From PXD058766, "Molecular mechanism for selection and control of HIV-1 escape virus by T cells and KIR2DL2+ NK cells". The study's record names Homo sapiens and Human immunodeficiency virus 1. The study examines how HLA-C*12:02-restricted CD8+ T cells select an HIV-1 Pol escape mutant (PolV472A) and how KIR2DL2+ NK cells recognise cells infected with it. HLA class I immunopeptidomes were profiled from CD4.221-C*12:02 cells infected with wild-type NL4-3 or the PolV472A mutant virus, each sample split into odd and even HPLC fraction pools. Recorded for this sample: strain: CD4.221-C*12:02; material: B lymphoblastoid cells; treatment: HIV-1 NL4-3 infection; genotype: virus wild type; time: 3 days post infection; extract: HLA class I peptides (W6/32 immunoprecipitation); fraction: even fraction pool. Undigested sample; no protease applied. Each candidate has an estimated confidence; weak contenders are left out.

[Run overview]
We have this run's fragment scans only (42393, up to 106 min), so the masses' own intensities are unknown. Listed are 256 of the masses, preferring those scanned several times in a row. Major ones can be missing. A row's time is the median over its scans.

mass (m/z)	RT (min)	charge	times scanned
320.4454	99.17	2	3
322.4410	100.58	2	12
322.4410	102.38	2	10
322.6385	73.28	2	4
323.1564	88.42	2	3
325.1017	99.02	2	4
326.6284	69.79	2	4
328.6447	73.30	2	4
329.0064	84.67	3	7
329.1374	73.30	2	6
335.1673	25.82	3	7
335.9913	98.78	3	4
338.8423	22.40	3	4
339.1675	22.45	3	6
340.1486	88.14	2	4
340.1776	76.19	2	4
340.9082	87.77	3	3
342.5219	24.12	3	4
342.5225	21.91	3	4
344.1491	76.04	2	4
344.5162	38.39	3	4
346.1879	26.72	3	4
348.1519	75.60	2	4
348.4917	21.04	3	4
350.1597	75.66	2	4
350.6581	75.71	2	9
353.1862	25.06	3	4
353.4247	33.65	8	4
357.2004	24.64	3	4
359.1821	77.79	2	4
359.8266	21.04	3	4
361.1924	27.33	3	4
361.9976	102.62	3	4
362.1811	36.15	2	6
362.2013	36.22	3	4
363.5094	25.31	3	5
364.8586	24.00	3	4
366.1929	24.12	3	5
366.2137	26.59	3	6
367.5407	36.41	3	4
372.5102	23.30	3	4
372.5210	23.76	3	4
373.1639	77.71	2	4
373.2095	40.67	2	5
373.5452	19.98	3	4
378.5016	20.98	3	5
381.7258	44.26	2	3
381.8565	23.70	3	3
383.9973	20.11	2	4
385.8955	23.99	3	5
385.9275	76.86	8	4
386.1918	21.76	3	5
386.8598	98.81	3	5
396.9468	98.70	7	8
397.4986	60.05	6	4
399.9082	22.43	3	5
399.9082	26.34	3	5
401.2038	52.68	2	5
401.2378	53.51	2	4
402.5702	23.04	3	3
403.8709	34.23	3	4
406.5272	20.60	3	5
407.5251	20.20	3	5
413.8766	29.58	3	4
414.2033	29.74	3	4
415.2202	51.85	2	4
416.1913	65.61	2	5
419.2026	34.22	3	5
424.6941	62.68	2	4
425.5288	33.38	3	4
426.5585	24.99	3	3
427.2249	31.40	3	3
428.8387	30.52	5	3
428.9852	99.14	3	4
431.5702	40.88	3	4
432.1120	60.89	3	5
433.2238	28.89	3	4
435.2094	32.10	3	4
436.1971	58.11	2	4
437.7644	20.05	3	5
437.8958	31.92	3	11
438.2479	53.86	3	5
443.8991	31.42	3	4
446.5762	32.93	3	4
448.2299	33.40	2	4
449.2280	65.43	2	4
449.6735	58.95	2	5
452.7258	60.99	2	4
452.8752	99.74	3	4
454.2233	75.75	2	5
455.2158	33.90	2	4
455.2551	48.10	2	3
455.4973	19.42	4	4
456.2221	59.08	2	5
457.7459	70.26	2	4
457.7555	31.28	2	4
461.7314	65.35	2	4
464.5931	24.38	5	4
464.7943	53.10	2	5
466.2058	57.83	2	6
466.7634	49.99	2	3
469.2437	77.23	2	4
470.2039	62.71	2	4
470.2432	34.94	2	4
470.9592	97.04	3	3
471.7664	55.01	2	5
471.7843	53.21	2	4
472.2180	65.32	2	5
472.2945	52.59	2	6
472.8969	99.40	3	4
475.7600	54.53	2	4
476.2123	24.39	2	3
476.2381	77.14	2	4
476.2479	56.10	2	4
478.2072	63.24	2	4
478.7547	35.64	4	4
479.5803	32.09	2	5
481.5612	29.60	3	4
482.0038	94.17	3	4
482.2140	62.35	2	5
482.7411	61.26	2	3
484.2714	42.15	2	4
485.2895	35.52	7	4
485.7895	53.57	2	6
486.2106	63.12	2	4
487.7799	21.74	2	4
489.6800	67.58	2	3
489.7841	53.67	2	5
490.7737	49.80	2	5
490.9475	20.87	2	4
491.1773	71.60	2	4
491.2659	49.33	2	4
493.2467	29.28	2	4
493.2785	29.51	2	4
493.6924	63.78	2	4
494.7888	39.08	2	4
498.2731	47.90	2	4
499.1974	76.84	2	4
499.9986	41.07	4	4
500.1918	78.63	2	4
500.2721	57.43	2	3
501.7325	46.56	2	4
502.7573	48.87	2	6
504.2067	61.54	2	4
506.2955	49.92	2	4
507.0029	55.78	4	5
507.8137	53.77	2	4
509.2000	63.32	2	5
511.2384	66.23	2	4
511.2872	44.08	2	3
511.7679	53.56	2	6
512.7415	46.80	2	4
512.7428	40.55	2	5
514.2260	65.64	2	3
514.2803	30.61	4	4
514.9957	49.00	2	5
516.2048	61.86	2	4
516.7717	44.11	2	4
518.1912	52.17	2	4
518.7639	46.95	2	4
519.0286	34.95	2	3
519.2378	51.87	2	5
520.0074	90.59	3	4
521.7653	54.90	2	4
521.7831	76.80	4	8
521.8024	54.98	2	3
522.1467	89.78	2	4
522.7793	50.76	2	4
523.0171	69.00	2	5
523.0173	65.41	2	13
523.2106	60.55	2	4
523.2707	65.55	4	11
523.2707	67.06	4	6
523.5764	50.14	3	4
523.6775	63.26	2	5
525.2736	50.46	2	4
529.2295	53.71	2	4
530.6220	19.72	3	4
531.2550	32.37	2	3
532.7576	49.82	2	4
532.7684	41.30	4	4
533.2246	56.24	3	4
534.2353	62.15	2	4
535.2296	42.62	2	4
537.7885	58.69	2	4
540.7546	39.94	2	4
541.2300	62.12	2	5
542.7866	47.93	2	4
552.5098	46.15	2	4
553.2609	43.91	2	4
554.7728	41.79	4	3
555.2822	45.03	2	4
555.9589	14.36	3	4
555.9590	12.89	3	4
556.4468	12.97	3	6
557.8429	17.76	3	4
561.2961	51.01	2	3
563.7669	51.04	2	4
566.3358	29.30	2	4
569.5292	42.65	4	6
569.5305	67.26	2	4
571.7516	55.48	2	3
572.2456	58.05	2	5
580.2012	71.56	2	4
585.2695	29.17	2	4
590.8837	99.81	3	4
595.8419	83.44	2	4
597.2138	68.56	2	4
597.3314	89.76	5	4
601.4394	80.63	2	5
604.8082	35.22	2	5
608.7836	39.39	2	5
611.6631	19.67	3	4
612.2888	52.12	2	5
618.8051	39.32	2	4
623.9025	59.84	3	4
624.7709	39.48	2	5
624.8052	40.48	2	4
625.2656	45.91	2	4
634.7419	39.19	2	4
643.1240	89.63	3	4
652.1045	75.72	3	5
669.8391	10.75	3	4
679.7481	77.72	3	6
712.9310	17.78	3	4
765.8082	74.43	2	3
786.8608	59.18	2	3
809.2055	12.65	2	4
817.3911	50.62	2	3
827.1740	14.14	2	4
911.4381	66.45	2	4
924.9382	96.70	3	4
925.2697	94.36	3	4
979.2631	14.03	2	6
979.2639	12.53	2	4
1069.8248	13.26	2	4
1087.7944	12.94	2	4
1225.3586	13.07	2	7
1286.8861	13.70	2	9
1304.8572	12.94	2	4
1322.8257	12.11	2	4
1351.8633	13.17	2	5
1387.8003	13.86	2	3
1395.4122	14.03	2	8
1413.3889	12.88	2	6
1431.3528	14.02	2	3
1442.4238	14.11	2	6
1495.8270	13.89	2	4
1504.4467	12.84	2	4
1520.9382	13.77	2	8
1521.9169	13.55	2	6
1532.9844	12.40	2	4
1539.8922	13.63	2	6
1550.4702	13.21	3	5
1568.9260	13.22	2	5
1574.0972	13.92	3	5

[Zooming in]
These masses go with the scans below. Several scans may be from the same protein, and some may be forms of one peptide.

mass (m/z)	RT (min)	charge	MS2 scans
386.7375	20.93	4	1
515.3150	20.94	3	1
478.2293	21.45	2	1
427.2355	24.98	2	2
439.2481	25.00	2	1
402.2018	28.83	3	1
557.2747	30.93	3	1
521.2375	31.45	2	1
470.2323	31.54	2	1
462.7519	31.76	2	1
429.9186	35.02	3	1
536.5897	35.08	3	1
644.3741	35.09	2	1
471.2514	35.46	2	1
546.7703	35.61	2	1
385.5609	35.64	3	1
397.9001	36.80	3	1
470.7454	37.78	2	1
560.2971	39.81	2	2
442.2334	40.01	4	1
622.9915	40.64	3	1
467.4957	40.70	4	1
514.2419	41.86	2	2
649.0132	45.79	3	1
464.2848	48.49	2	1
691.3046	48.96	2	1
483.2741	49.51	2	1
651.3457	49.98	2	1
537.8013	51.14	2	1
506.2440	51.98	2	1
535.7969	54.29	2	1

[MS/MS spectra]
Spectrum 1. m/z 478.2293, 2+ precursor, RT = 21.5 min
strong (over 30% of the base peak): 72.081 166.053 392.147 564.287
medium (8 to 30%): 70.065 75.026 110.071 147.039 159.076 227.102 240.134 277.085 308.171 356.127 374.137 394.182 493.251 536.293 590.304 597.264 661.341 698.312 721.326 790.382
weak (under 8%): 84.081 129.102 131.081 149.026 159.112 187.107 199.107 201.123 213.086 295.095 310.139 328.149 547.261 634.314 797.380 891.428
Best match: ASVTSRTSM(ox) (confidence 0.99)
Source protein: Mitofusin-1 (MFN1, Q8IWA4)
Marked peaks:
72.081: imm(V)
131.081: a2
159.076: b2
166.053: y1
240.134: b3-H2O
597.264: y5
634.314: y6-CH4SO
698.312: y6
797.380: y7

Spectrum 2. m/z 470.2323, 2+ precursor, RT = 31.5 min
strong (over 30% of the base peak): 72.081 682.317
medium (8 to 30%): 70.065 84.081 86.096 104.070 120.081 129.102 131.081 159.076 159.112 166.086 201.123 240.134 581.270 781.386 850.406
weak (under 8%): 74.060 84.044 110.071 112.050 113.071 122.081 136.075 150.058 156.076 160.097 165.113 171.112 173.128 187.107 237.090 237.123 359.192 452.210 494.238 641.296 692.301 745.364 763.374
Against scan 1, this peptide measures about 15.99 Da lighter. Shared peaks include scan 1's b2. Moved by the same mass: that scan's y1 to 150.058, y5 to 581.270, y6 to 682.317, y7 to 781.386.
Best match: ASVTSRTSM (confidence 0.99)
Source protein: Mitofusin-1 (MFN1, Q8IWA4)
Marked peaks:
72.081: imm(V)
74.060: imm(T)
131.081: a2
150.058: y1
159.076: b2
159.112: int SV-CO
173.128: int VT-CO
187.107: int SV
201.123: int VT
237.090: y2
240.134: b3-H2O
359.192: b4
494.238: y4
581.270: y5
682.317: y6
763.374: y7-H2O
781.386: y7
850.406: y8-H2O

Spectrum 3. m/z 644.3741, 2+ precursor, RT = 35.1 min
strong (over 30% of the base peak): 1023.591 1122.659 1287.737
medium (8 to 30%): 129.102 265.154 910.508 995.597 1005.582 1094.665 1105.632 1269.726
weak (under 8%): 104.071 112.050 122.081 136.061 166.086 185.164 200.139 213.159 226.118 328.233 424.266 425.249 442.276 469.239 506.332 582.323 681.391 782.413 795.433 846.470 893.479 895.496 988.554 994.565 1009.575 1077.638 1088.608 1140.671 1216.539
Best match: KAKNPQDKIVF (confidence 0.99)
Source protein: GON-4-like protein (GON4L, Q3T8J9)
Marked peaks:
166.086: y1
185.164: int IV-CO
200.139: b2
213.159: int IV
226.118: int PQ
265.154: y2
328.233: b3
424.266: b4-H2O
425.249: b4-NH3
442.276: b4
469.239: int PQDK
506.332: y4
582.323: int PQDKI
681.391: int PQDKIV
782.413: b7
846.470: y7
893.479: b8-NH3
910.508: b8
995.597: a9
1005.582: b9-H2O
1023.591: b9
1088.608: y9
1094.665: a10
1105.632: b10-NH3
1122.659: b10
1287.737: parent

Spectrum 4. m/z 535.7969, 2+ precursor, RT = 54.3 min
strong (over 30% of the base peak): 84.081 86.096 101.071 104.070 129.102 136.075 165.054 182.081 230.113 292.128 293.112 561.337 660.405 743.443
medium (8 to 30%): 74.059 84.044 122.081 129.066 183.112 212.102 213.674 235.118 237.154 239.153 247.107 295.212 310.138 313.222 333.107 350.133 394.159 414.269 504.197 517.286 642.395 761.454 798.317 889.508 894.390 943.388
Best match: KAITFVTQY (confidence 0.99)
Source protein: Probable ATP-dependent RNA helicase DDX47 (DDX47, Q9H0S4)
Marked peaks:
74.059: imm(T)
84.044: imm(Q-NH3)
84.081: imm(K-NH3)
86.096: imm(L/I)
101.071: imm(Q)
136.075: imm(Y)
182.081: y1
183.112: b2-NH3
212.102: int TQ-H2O
230.113: int TQ
292.128: y2-H2O
293.112: y2-NH3
295.212: b3-H2O
310.138: y2
313.222: b3
394.159: y3-NH3
414.269: b4
561.337: b5
642.395: b6-H2O
660.405: b6
743.443: b7-H2O
761.454: b7
889.508: b8

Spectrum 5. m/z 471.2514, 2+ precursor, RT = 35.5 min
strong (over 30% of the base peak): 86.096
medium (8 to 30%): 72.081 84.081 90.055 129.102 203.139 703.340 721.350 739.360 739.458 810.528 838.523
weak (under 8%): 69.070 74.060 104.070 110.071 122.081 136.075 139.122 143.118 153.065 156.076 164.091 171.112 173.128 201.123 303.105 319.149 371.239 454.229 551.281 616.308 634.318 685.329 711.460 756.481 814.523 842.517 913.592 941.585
Best match: KAYSTTSIA (confidence 0.90)
Source protein: NADH dehydrogenase [ubiquinone] 1 alpha subcomplex subunit 11 (NDUFA11, Q86Y39)
Marked peaks:
74.060: imm(T)
84.081: imm(K-NH3)
86.096: imm(L/I)
90.055: y1
136.075: imm(Y)
173.128: int SI-CO
201.123: int SI
203.139: y2
551.281: b5
634.318: b6-H2O
721.350: b7-H2O
739.360: b7

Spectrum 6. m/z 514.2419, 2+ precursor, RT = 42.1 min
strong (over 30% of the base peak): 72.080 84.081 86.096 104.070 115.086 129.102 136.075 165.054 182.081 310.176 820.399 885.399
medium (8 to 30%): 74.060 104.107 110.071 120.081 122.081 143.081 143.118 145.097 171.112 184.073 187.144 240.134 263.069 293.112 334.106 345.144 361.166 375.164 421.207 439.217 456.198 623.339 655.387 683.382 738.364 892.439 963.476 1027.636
Best match: AAM(ox)DALEKY (confidence 0.99)
Source protein: Ribonuclease 3 (DROSHA, Q9NRR4)
Marked peaks:
84.081: imm(K-NH3)
86.096: imm(L/I)
115.086: a2
136.075: imm(Y)
143.081: b2
182.081: y1
263.069: int M(ox)D
310.176: y2
334.106: int AM(ox)D
421.207: y3-H2O
439.217: y3
623.339: y5
738.364: y6
885.399: y7
892.439: y8-CH4SO

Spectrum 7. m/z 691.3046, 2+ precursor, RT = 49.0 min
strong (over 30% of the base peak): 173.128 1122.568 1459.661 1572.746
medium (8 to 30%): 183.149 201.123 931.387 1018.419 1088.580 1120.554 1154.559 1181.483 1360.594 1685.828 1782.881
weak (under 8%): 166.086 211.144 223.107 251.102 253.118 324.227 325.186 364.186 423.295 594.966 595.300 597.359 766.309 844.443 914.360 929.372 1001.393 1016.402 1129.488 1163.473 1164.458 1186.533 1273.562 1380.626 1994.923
Best match: SIYSPDHTNNSF (confidence 0.90)
Source protein: Transcription factor 4 (TCF4, P15884)
Marked peaks:
166.086: y1
173.128: a2
201.123: b2
253.118: y2
364.186: b3
914.360: y8-NH3
931.387: y8
1001.393: y9-NH3
1018.419: y9
1129.488: b10
1163.473: y10-H2O
1164.458: y10-NH3
1181.483: y10

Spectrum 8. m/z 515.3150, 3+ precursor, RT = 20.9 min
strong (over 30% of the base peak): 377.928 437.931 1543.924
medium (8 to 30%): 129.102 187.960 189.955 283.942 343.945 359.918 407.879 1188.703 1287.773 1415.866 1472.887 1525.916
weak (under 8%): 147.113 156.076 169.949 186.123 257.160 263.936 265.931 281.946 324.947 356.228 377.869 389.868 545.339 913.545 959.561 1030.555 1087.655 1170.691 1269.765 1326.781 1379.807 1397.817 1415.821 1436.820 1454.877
Best match: AGKVTKSAQKAQKAK (confidence 0.99)
Source protein: Elongation factor 1-alpha 1 (EEF1A1, P68104) (or a close relative)
Marked peaks:
129.102: y1-H2O
147.113: y1
257.160: b3
356.228: b4
545.339: y5
959.561: y9
1087.655: y10
1170.691: y11-H2O
1188.703: y11
1269.765: y12-H2O
1287.773: y12
1326.781: b13
1379.807: b14-H2O
1397.817: b14
1415.866: y13
1454.877: y14-H2O
1472.887: y14
1543.924: parent

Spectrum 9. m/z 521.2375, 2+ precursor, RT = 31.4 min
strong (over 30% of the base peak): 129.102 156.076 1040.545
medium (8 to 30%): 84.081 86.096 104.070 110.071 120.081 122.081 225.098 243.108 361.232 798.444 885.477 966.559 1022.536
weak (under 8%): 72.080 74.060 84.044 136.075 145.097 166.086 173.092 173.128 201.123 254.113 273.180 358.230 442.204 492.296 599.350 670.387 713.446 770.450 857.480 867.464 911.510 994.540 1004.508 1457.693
Best match: TAKNANEM(ox)F (confidence 0.90)
Source protein: Cytoplasmic dynein 1 heavy chain 1 (DYNC1H1, Q14204)
Marked peaks:
74.060: a1
84.044: imm(E-H2O)
84.081: imm(K-NH3)
120.081: imm(F)
145.097: a2
166.086: y1
173.092: b2

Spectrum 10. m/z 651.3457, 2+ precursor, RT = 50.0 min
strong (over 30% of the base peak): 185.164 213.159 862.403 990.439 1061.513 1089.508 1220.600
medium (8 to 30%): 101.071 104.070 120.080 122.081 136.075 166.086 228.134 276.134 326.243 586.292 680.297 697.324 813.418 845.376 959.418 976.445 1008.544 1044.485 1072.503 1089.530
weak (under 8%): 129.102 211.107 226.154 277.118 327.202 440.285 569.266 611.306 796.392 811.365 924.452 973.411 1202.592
Best match: IVINPKDNNQF (confidence 0.99)
Source protein: Coatomer subunit beta' (COPB2, P35606)
Marked peaks:
101.071: imm(Q)
120.080: imm(F)
166.086: y1
185.164: a2
213.159: b2
226.154: int PK
228.134: int IN
276.134: y2-H2O
277.118: y2-NH3
326.243: b3
327.202: int VIN
440.285: b4
569.266: int PKDNN
586.292: y10-NH3^2
697.324: int PKDNNQ
845.376: y7-NH3
862.403: y7
959.418: y8-NH3
976.445: y8
1008.544: b9
1072.503: y9-NH3
1089.530: y9

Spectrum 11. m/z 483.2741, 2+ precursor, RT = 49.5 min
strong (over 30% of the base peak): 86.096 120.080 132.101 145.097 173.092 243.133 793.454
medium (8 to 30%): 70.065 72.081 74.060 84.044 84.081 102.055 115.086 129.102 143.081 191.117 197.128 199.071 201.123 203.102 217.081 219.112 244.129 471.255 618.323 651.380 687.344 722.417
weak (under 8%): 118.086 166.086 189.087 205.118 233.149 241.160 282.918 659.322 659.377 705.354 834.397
Best match: TAAAYRVTL (confidence 0.99)
Source protein: NADH dehydrogenase [ubiquinone] 1 alpha subcomplex subunit 11 (NDUFA11, Q86Y39)
Marked peaks:
72.081: imm(V)
74.060: a1
86.096: imm(L/I)
115.086: int AA-CO
132.101: y1
143.081: int AA
145.097: a2
173.092: b2
201.123: int VT
233.149: y2
244.129: b3
651.380: y5
722.417: y6
793.454: y7

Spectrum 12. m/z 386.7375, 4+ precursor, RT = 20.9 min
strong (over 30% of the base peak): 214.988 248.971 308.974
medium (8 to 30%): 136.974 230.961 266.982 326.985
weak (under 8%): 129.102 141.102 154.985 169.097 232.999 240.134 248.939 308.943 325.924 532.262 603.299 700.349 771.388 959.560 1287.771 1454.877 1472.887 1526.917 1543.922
Same neutral mass as scan 8, in a different charge state and at about the same time. Shared peaks include scan 8's y9, y12 and y14.
Best match: AGKVTKSAQKAQKAK (confidence 0.60)
Source protein: Elongation factor 1-alpha 1 (EEF1A1, P68104) (or a close relative), if the peptide is right
Marked peaks:
129.102: y1-H2O
240.134: b3-NH3
959.560: y9
1287.771: y12
1454.877: y14-H2O
1472.887: y14
1543.922: parent

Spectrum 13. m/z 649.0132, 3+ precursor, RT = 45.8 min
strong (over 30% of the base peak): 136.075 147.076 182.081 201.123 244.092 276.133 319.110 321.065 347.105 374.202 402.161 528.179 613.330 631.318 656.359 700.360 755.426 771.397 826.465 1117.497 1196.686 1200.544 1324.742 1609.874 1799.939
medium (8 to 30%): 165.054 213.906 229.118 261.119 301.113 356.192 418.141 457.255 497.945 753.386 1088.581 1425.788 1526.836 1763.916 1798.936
Best match: VEKGELVAKEIQTTTGNQ (confidence 0.99)
Source protein: Retinol dehydrogenase 11 (RDH11, Q8TC12)
Marked peaks:
147.076: y1
201.123: a2
229.118: b2
244.092: y2-NH3
261.119: y2
301.113: y3-NH3
402.161: y4-NH3
656.359: b6
755.426: b7
826.465: b8
1196.686: b11
1324.742: b12
1425.788: b13
1526.836: b14
1609.874: b15-H2O
1798.936: b17
1799.939: b17 M+1

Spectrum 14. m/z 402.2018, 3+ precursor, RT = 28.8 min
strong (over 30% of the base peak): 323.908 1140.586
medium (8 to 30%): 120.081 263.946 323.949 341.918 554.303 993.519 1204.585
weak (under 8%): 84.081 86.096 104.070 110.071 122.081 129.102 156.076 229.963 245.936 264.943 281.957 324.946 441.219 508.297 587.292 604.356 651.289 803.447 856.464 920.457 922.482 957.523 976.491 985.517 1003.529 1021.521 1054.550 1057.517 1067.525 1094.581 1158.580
Best match: FARM(ox)ELREH (confidence 0.99)
Source protein: Probable ATP-dependent RNA helicase DDX47 (DDX47, Q9H0S4)
Marked peaks:
86.096: imm(L/I)
110.071: imm(H)
120.081: imm(F)
156.076: y1
441.219: y3
554.303: y4
587.292: b5-CH4SO
651.289: b5
922.482: y7-CH4SO
985.517: b8-CH4SO
993.519: y8-CH4SO
1057.517: y8
1204.585: parent

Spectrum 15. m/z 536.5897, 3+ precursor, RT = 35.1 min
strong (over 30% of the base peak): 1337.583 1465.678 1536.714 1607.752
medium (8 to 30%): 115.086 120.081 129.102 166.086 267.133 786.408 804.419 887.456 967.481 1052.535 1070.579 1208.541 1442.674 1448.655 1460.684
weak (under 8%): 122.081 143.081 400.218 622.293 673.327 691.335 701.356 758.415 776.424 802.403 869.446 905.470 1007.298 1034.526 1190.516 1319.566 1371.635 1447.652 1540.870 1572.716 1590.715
Best match: AAKEWREDRNGEF (confidence 0.99)
Source protein: Ubiquitin-conjugating enzyme E2 G1 (UBE2G1, P62253)
Marked peaks:
115.086: a2
120.081: imm(F)
143.081: b2
166.086: y1
400.218: b4
622.293: y5
1208.541: y9
1319.566: y10-H2O
1337.583: y10
1442.674: b12
1448.655: y11-NH3
1465.678: y11
1536.714: y12
1607.752: parent

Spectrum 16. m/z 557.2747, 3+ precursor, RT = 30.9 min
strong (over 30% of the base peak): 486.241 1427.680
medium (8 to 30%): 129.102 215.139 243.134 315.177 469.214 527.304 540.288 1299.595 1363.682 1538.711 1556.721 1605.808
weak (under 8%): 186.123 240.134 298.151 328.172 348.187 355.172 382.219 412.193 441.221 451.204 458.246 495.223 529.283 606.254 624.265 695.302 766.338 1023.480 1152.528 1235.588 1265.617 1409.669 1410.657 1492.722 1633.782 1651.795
Best match: IEKFEKEAAEM(ox)GKGS (confidence 0.99)
Source protein: Elongation factor 1-alpha 1 (EEF1A1, P68104) (or a close relative)
Marked peaks:
215.139: a2
243.134: b2
348.187: y4
495.223: y5
606.254: y6-H2O
624.265: y6
695.302: y7
766.338: y8
1023.480: y10
1152.528: y11
1235.588: y12-CH4SO
1299.595: y12
1363.682: y13-CH4SO
1409.669: y13-H2O
1410.657: y13-NH3
1427.680: y13
1492.722: y14-CH4SO
1538.711: y14-H2O
1556.721: y14

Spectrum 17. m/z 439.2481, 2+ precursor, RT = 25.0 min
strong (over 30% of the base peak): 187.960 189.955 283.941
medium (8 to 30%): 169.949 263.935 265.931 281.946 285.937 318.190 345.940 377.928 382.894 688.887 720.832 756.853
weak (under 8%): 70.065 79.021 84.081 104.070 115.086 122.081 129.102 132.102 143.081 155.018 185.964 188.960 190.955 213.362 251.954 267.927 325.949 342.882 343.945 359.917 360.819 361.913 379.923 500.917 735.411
Best match: AANAIRVY (confidence 0.45); else AANAAGKKF (confidence 0.15)
Another sequence also explains some of the peaks.
Marked peaks, taking the likeliest candidate:
115.086: a2
143.081: b2
735.411: y6

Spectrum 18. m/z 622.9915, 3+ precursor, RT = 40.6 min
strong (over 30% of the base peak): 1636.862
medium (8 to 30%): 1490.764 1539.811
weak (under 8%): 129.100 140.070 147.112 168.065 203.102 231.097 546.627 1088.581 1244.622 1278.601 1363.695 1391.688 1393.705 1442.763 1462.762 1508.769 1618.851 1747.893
Best match: TEPPYSQKRYEEIVK (confidence 0.90)
Source protein: Elongation factor 1-alpha 1 (EEF1A1, P68104) (or a close relative)
Marked peaks:
129.100: y1-H2O
147.112: y1
203.102: a2
231.097: b2
1442.763: y11
1539.811: y12
1618.851: y13-H2O
1636.862: y13
1747.893: y14-H2O

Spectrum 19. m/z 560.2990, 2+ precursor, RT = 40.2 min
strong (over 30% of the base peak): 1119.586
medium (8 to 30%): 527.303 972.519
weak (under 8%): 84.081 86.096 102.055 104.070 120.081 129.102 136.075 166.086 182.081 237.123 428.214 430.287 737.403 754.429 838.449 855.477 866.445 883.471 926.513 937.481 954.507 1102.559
Best match: RVRDINEAF (confidence 0.99)
Source protein: Transcription factor 4 (TCF4, P15884) (or a close relative)
Marked peaks:
86.096: imm(L/I)
102.055: imm(E)
120.081: imm(F)
166.086: y1
237.123: y2
428.214: int INEA
527.303: b4
737.403: b6-NH3
754.429: b6
855.477: a7
866.445: b7-NH3
883.471: b7
926.513: a8
937.481: b8-NH3
954.507: b8
1119.586: parent

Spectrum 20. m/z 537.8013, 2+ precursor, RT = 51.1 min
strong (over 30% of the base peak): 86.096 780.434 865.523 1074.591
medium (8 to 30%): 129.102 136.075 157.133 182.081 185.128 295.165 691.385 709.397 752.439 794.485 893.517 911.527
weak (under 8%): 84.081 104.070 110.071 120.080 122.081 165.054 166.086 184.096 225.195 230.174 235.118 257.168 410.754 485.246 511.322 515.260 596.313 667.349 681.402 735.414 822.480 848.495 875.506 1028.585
Best match: (pyro)-QAREKLALY (confidence 0.99)
Source protein: Single-stranded DNA-binding protein 2 (SSBP2, P81877) (or a close relative)
Marked peaks:
84.081: imm(K-NH3)
86.096: imm(L/I)
136.075: imm(Y)
182.081: y1
295.165: y2
596.313: b5
681.402: a6
691.385: b6-H2O
709.397: b6
752.439: a7
780.434: b7
865.523: a8
875.506: b8-H2O
893.517: b8
1074.591: parent

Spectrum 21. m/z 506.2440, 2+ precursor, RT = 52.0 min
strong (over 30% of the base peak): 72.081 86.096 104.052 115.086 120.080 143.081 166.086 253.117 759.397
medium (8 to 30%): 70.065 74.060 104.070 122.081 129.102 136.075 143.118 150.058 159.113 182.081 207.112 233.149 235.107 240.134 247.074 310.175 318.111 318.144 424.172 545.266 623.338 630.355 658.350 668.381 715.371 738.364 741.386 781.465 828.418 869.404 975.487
Compared with scan 6, the neutral mass is about 16.00 Da lighter. The peaks in common include that scan's b2, y1, y2, y5 and y6. Shifted by that mass: scan 6's y7 to 869.404.
Best match: AAMDALEKY (confidence 0.99)
Source protein: Ribonuclease 3 (DROSHA, Q9NRR4)
Marked peaks:
86.096: imm(L/I)
104.052: imm(M)
115.086: a2
136.075: imm(Y)
143.081: b2
182.081: y1
310.175: y2
318.111: int AMD
623.338: y5
738.364: y6
869.404: y7

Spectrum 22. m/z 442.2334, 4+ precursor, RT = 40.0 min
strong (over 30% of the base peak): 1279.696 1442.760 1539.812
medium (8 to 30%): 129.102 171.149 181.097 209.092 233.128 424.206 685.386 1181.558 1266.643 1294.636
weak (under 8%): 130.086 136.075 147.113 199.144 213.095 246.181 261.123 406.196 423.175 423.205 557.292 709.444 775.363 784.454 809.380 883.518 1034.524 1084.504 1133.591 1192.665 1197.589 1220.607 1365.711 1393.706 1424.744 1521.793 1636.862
Compared with scan 18, the neutral mass is about 101.05 Da lighter. The peaks in common include scan 18's y1, y11, y12 and y13.
Best match: EPPYSQKRYEEIVK (confidence 0.99)
Source protein: Elongation factor 1-alpha 1 (EEF1A1, P68104) (or a close relative)
Marked peaks:
129.102: y1-H2O
130.086: y1-NH3
136.075: imm(Y)
147.113: y1
209.092: b2-H2O
233.128: int PY-CO
246.181: y2
261.123: int PY
1192.665: y9
1279.696: y10
1424.744: y11-H2O
1442.760: y11
1521.793: y12-H2O
1539.812: y12
1636.862: y13

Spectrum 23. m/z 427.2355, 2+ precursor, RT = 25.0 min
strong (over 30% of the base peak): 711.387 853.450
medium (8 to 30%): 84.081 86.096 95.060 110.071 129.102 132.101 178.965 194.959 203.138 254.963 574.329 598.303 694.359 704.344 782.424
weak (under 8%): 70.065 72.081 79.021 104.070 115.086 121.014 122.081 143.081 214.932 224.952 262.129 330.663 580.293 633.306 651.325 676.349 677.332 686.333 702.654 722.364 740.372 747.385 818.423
Best match: AAHSRQAL (confidence 0.98)
Source protein: Beta-1,3-N-acetylglucosaminyltransferase lunatic fringe (LFNG, Q8NES3)
Marked peaks:
86.096: imm(L/I)
110.071: imm(H)
115.086: a2
132.101: y1
143.081: b2
203.138: y2
262.129: b3-H2O
574.329: y5
651.325: b6
694.359: y6-NH3
711.387: y6
722.364: b7
782.424: y7

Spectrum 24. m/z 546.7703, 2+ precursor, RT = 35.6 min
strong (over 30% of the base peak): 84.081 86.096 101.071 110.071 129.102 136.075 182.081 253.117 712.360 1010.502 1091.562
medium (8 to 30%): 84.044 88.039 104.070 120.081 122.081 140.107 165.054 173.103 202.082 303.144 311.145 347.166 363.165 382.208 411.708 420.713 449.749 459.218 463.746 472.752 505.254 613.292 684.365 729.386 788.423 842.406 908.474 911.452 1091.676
Best match: NSKEPGVQAY (confidence 0.99)
Source protein: Phosphatidylinositol 4-kinase beta (PI4KB, Q9UBF8)
Marked peaks:
84.044: imm(E-H2O)
84.081: imm(K-NH3)
101.071: imm(Q)
136.075: imm(Y)
182.081: y1
202.082: b2
253.117: y2
363.165: y3-H2O
382.208: int PGVQ
411.708: b8-H2O^2
420.713: b8^2
459.218: b4
613.292: b6
684.365: a7
712.360: b7
911.452: b9

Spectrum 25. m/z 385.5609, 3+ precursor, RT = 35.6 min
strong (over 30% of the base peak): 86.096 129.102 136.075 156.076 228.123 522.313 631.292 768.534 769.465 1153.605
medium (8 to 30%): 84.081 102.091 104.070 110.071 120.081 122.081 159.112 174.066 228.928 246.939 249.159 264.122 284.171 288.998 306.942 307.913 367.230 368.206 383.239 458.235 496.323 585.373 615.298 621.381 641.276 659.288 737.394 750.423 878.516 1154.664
Best match: YIKEVPRHL (confidence 0.99)
Source protein: Histone RNA hairpin-binding protein (SLBP, Q14493)
Marked peaks:
84.081: imm(K-NH3)
86.096: imm(L/I)
110.071: imm(H)
136.075: imm(Y)
249.159: a2
522.313: y4
621.381: y5
750.423: y6
878.516: y7
1154.664: parent

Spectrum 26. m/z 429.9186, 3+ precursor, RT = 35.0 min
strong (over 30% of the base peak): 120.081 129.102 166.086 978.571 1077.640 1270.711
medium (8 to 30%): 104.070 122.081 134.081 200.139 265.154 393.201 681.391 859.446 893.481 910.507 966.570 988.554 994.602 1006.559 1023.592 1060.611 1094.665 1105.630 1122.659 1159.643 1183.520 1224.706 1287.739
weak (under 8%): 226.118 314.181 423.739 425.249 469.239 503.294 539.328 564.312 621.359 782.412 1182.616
Same neutral mass as scan 3, in a different charge state and at about the same time. Shared peaks include that scan's b2, b7, b8, b9, b10, y1 and y2.
Best match: KAKNPQDKIVF (confidence 0.99)
Source protein: GON-4-like protein (GON4L, Q3T8J9)
Marked peaks:
120.081: imm(F)
166.086: y1
200.139: b2
226.118: int PQ
265.154: y2
314.181: int AKN
423.739: y7^2
425.249: b4-NH3
469.239: int PQDK
503.294: b9-H2O^2
539.328: b5
621.359: y5
681.391: int PQDKIV
782.412: b7
893.481: b8-NH3
910.507: b8
1006.559: b9-NH3
1023.592: b9
1094.665: a10
1105.630: b10-NH3
1122.659: b10
1159.643: y10
1287.739: parent

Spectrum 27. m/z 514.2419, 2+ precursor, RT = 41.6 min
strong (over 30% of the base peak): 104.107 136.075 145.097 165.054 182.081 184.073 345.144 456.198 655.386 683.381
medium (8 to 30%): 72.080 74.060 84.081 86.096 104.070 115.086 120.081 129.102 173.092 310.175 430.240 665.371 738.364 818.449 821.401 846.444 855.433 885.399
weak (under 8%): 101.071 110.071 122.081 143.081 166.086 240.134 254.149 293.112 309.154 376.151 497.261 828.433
The same precursor as scan 6. Recurring here: that scan's b2, y1, y2, y6 and y7.
Best match: AAM(ox)DALEKY (confidence 0.99)
Source protein: Ribonuclease 3 (DROSHA, Q9NRR4)
Marked peaks:
84.081: imm(K-NH3)
86.096: imm(L/I)
115.086: a2
136.075: imm(Y)
143.081: b2
182.081: y1
310.175: y2
738.364: y6
821.401: y7-CH4SO
885.399: y7

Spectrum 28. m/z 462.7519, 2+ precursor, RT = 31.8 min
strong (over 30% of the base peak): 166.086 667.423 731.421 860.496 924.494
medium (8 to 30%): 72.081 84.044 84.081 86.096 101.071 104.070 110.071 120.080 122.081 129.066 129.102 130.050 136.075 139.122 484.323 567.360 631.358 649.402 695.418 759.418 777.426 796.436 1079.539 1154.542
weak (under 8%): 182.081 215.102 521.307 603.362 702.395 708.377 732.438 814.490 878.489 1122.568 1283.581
Best match: GAM(ox)KKGGIF (confidence 0.99)
Source protein: BCL2/adenovirus E1B 19 kDa protein-interacting protein 3-like (BNIP3L, O60238)
Marked peaks:
84.081: imm(K-NH3)
86.096: imm(L/I)
101.071: a2
120.080: imm(F)
129.066: b2
166.086: y1
521.307: y5
649.402: y6
695.418: b8-CH4SO
731.421: a8
732.438: y7-CH4SO
759.418: b8
796.436: y7
924.494: parent

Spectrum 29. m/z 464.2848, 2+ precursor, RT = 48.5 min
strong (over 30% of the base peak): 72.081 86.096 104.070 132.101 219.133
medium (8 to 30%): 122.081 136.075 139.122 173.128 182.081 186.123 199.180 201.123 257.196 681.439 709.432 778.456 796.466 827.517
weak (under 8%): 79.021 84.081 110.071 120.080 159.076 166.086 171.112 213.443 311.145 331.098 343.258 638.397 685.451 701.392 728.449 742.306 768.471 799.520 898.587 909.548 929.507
Best match: LLRTPGASL (confidence 0.99)
Source protein: Neurofibromin (NF1, P21359)
Marked peaks:
86.096: imm(L/I)
132.101: y1
159.076: int AS
199.180: a2
201.123: y2-H2O
219.133: y2
638.397: b6
681.439: a7
701.392: y7
709.432: b7
768.471: a8
778.456: b8-H2O
796.466: b8

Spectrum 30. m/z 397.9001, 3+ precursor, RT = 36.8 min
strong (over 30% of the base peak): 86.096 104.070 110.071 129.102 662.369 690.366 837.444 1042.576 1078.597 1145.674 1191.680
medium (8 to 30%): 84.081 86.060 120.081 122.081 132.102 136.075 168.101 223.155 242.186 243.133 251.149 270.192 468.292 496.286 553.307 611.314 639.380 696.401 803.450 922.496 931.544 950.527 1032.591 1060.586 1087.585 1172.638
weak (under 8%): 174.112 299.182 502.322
Best match: RLPEGHLKEL (confidence 0.99)
Source protein: Heat shock 70 kDa protein 12A (HSPA12A, O43301)
Marked peaks:
84.081: imm(K-NH3)
86.096: imm(L/I)
110.071: imm(H)
132.102: y1
223.155: int HL-CO
242.186: int LK
243.133: y2-H2O
251.149: int HL
270.192: b2
468.292: a4
496.286: b4
502.322: y4
553.307: b5
639.380: y5
662.369: a6
690.366: b6
696.401: y6
803.450: b7
922.496: y8
931.544: b8
1032.591: a9
1042.576: b9-H2O
1060.586: b9
1191.680: parent

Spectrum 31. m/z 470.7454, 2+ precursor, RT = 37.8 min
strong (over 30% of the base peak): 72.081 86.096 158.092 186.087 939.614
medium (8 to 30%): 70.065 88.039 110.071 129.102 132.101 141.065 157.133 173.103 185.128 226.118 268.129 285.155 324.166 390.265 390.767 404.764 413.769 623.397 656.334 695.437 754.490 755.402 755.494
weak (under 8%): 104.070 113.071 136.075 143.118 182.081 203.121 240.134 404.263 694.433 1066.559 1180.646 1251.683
Best match: NAVSVHSNL (confidence 0.90)
Source protein: Deoxynucleotidyltransferase terminal-interacting protein 2 (DNTTIP2, Q5QJE6)
Marked peaks:
72.081: imm(V)
86.096: imm(L/I)
110.071: imm(H)
132.101: y1
158.092: a2
186.087: b2
268.129: b3-NH3
285.155: b3
324.166: int SVH
656.334: y6
755.402: y7

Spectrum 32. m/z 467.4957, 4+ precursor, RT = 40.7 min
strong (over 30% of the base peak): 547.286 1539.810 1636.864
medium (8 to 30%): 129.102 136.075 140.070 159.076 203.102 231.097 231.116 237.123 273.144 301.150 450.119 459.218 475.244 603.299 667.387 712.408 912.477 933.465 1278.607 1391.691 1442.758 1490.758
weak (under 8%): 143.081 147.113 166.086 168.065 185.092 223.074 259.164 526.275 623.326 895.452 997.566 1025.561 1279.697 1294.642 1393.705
Same neutral mass as scan 18, in a different charge state and at about the same time. Shared peaks include that scan's b2, y1, y11, y12 and y13.
Best match: TEPPYSQKRYEEIVK (confidence 0.90)
Source protein: Elongation factor 1-alpha 1 (EEF1A1, P68104) (or a close relative)
Marked peaks:
129.102: y1-H2O
136.075: imm(Y)
147.113: y1
203.102: a2
231.097: b2
1279.697: y10
1442.758: y11
1539.810: y12
1636.864: y13

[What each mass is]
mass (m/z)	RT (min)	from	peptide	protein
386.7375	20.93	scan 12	AGKVTKSAQKAQKAK (uncertain)	EEF1A1 (or a close relative), if the peptide is right
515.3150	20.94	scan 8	AGKVTKSAQKAQKAK	EEF1A1 (or a close relative)
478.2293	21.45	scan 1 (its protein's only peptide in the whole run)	ASVTSRTSM(ox)	MFN1 (rests on one peptide)
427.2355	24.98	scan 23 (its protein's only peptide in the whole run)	AAHSRQAL	LFNG (rests on one peptide)
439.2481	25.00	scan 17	AANAIRVY (only a guess)	-
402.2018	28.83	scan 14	FARM(ox)ELREH	DDX47
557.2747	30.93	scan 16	IEKFEKEAAEM(ox)GKGS	EEF1A1 (or a close relative)
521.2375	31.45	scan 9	TAKNANEM(ox)F	DYNC1H1
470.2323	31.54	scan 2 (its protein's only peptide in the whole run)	ASVTSRTSM	MFN1 (rests on one peptide)
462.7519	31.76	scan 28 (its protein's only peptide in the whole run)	GAM(ox)KKGGIF	BNIP3L (rests on one peptide)
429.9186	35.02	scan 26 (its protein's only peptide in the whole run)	KAKNPQDKIVF	GON4L (rests on one peptide)
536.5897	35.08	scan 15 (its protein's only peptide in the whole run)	AAKEWREDRNGEF	UBE2G1 (rests on one peptide)
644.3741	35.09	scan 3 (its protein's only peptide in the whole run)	KAKNPQDKIVF	GON4L (rests on one peptide)
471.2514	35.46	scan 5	KAYSTTSIA	NDUFA11
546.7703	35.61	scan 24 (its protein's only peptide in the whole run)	NSKEPGVQAY	PI4KB (rests on one peptide)
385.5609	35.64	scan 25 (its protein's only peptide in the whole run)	YIKEVPRHL	SLBP (rests on one peptide)
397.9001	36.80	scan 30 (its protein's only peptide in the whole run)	RLPEGHLKEL	HSPA12A (rests on one peptide)
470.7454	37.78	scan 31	NAVSVHSNL	DNTTIP2
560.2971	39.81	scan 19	RVRDINEAF	TCF4 (or a close relative)
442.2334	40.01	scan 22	EPPYSQKRYEEIVK	EEF1A1 (or a close relative)
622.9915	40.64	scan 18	TEPPYSQKRYEEIVK	EEF1A1 (or a close relative)
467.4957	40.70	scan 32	TEPPYSQKRYEEIVK	EEF1A1 (or a close relative)
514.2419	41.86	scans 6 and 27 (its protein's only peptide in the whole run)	AAM(ox)DALEKY	DROSHA (rests on one peptide)
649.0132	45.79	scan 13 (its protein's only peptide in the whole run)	VEKGELVAKEIQTTTGNQ	RDH11 (rests on one peptide)
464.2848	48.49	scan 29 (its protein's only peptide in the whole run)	LLRTPGASL	NF1 (rests on one peptide)
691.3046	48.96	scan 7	SIYSPDHTNNSF	TCF4
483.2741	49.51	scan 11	TAAAYRVTL	NDUFA11
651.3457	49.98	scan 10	IVINPKDNNQF	COPB2
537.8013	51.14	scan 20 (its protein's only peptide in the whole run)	(pyro)-QAREKLALY	SSBP2 (or a close relative) (rests on one peptide)
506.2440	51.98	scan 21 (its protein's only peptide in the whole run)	AAMDALEKY	DROSHA (rests on one peptide)
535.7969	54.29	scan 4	KAITFVTQY	DDX47

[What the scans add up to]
- Scans 4 and 14: 2 peptides of Probable ATP-dependent RNA helicase DDX47 (DDX47, Q9H0S4). These scans cover residues 362-370 and 409-417 of its 455 residues.
- Scans 5 and 11: 2 peptides of NADH dehydrogenase [ubiquinone] 1 alpha subcomplex subunit 11 (NDUFA11, Q86Y39). These scans cover residues 21-29 and 35-43 of its 141 residues.
- Scans 7 and 19: 2 peptides of Transcription factor 4 (TCF4, P15884). These scans cover residues 330-341 and 576-584 of its 667 residues. 1 of the peptides could also come from a close relative.
- Scans 8, 16, 18, 22 and 32: 4 peptides of Elongation factor 1-alpha 1 (EEF1A1, P68104). These scans cover residues 39-53, 158-172 and 448-462 of its 462 residues. Each could also come from a close relative. Scan 12 may belong here too.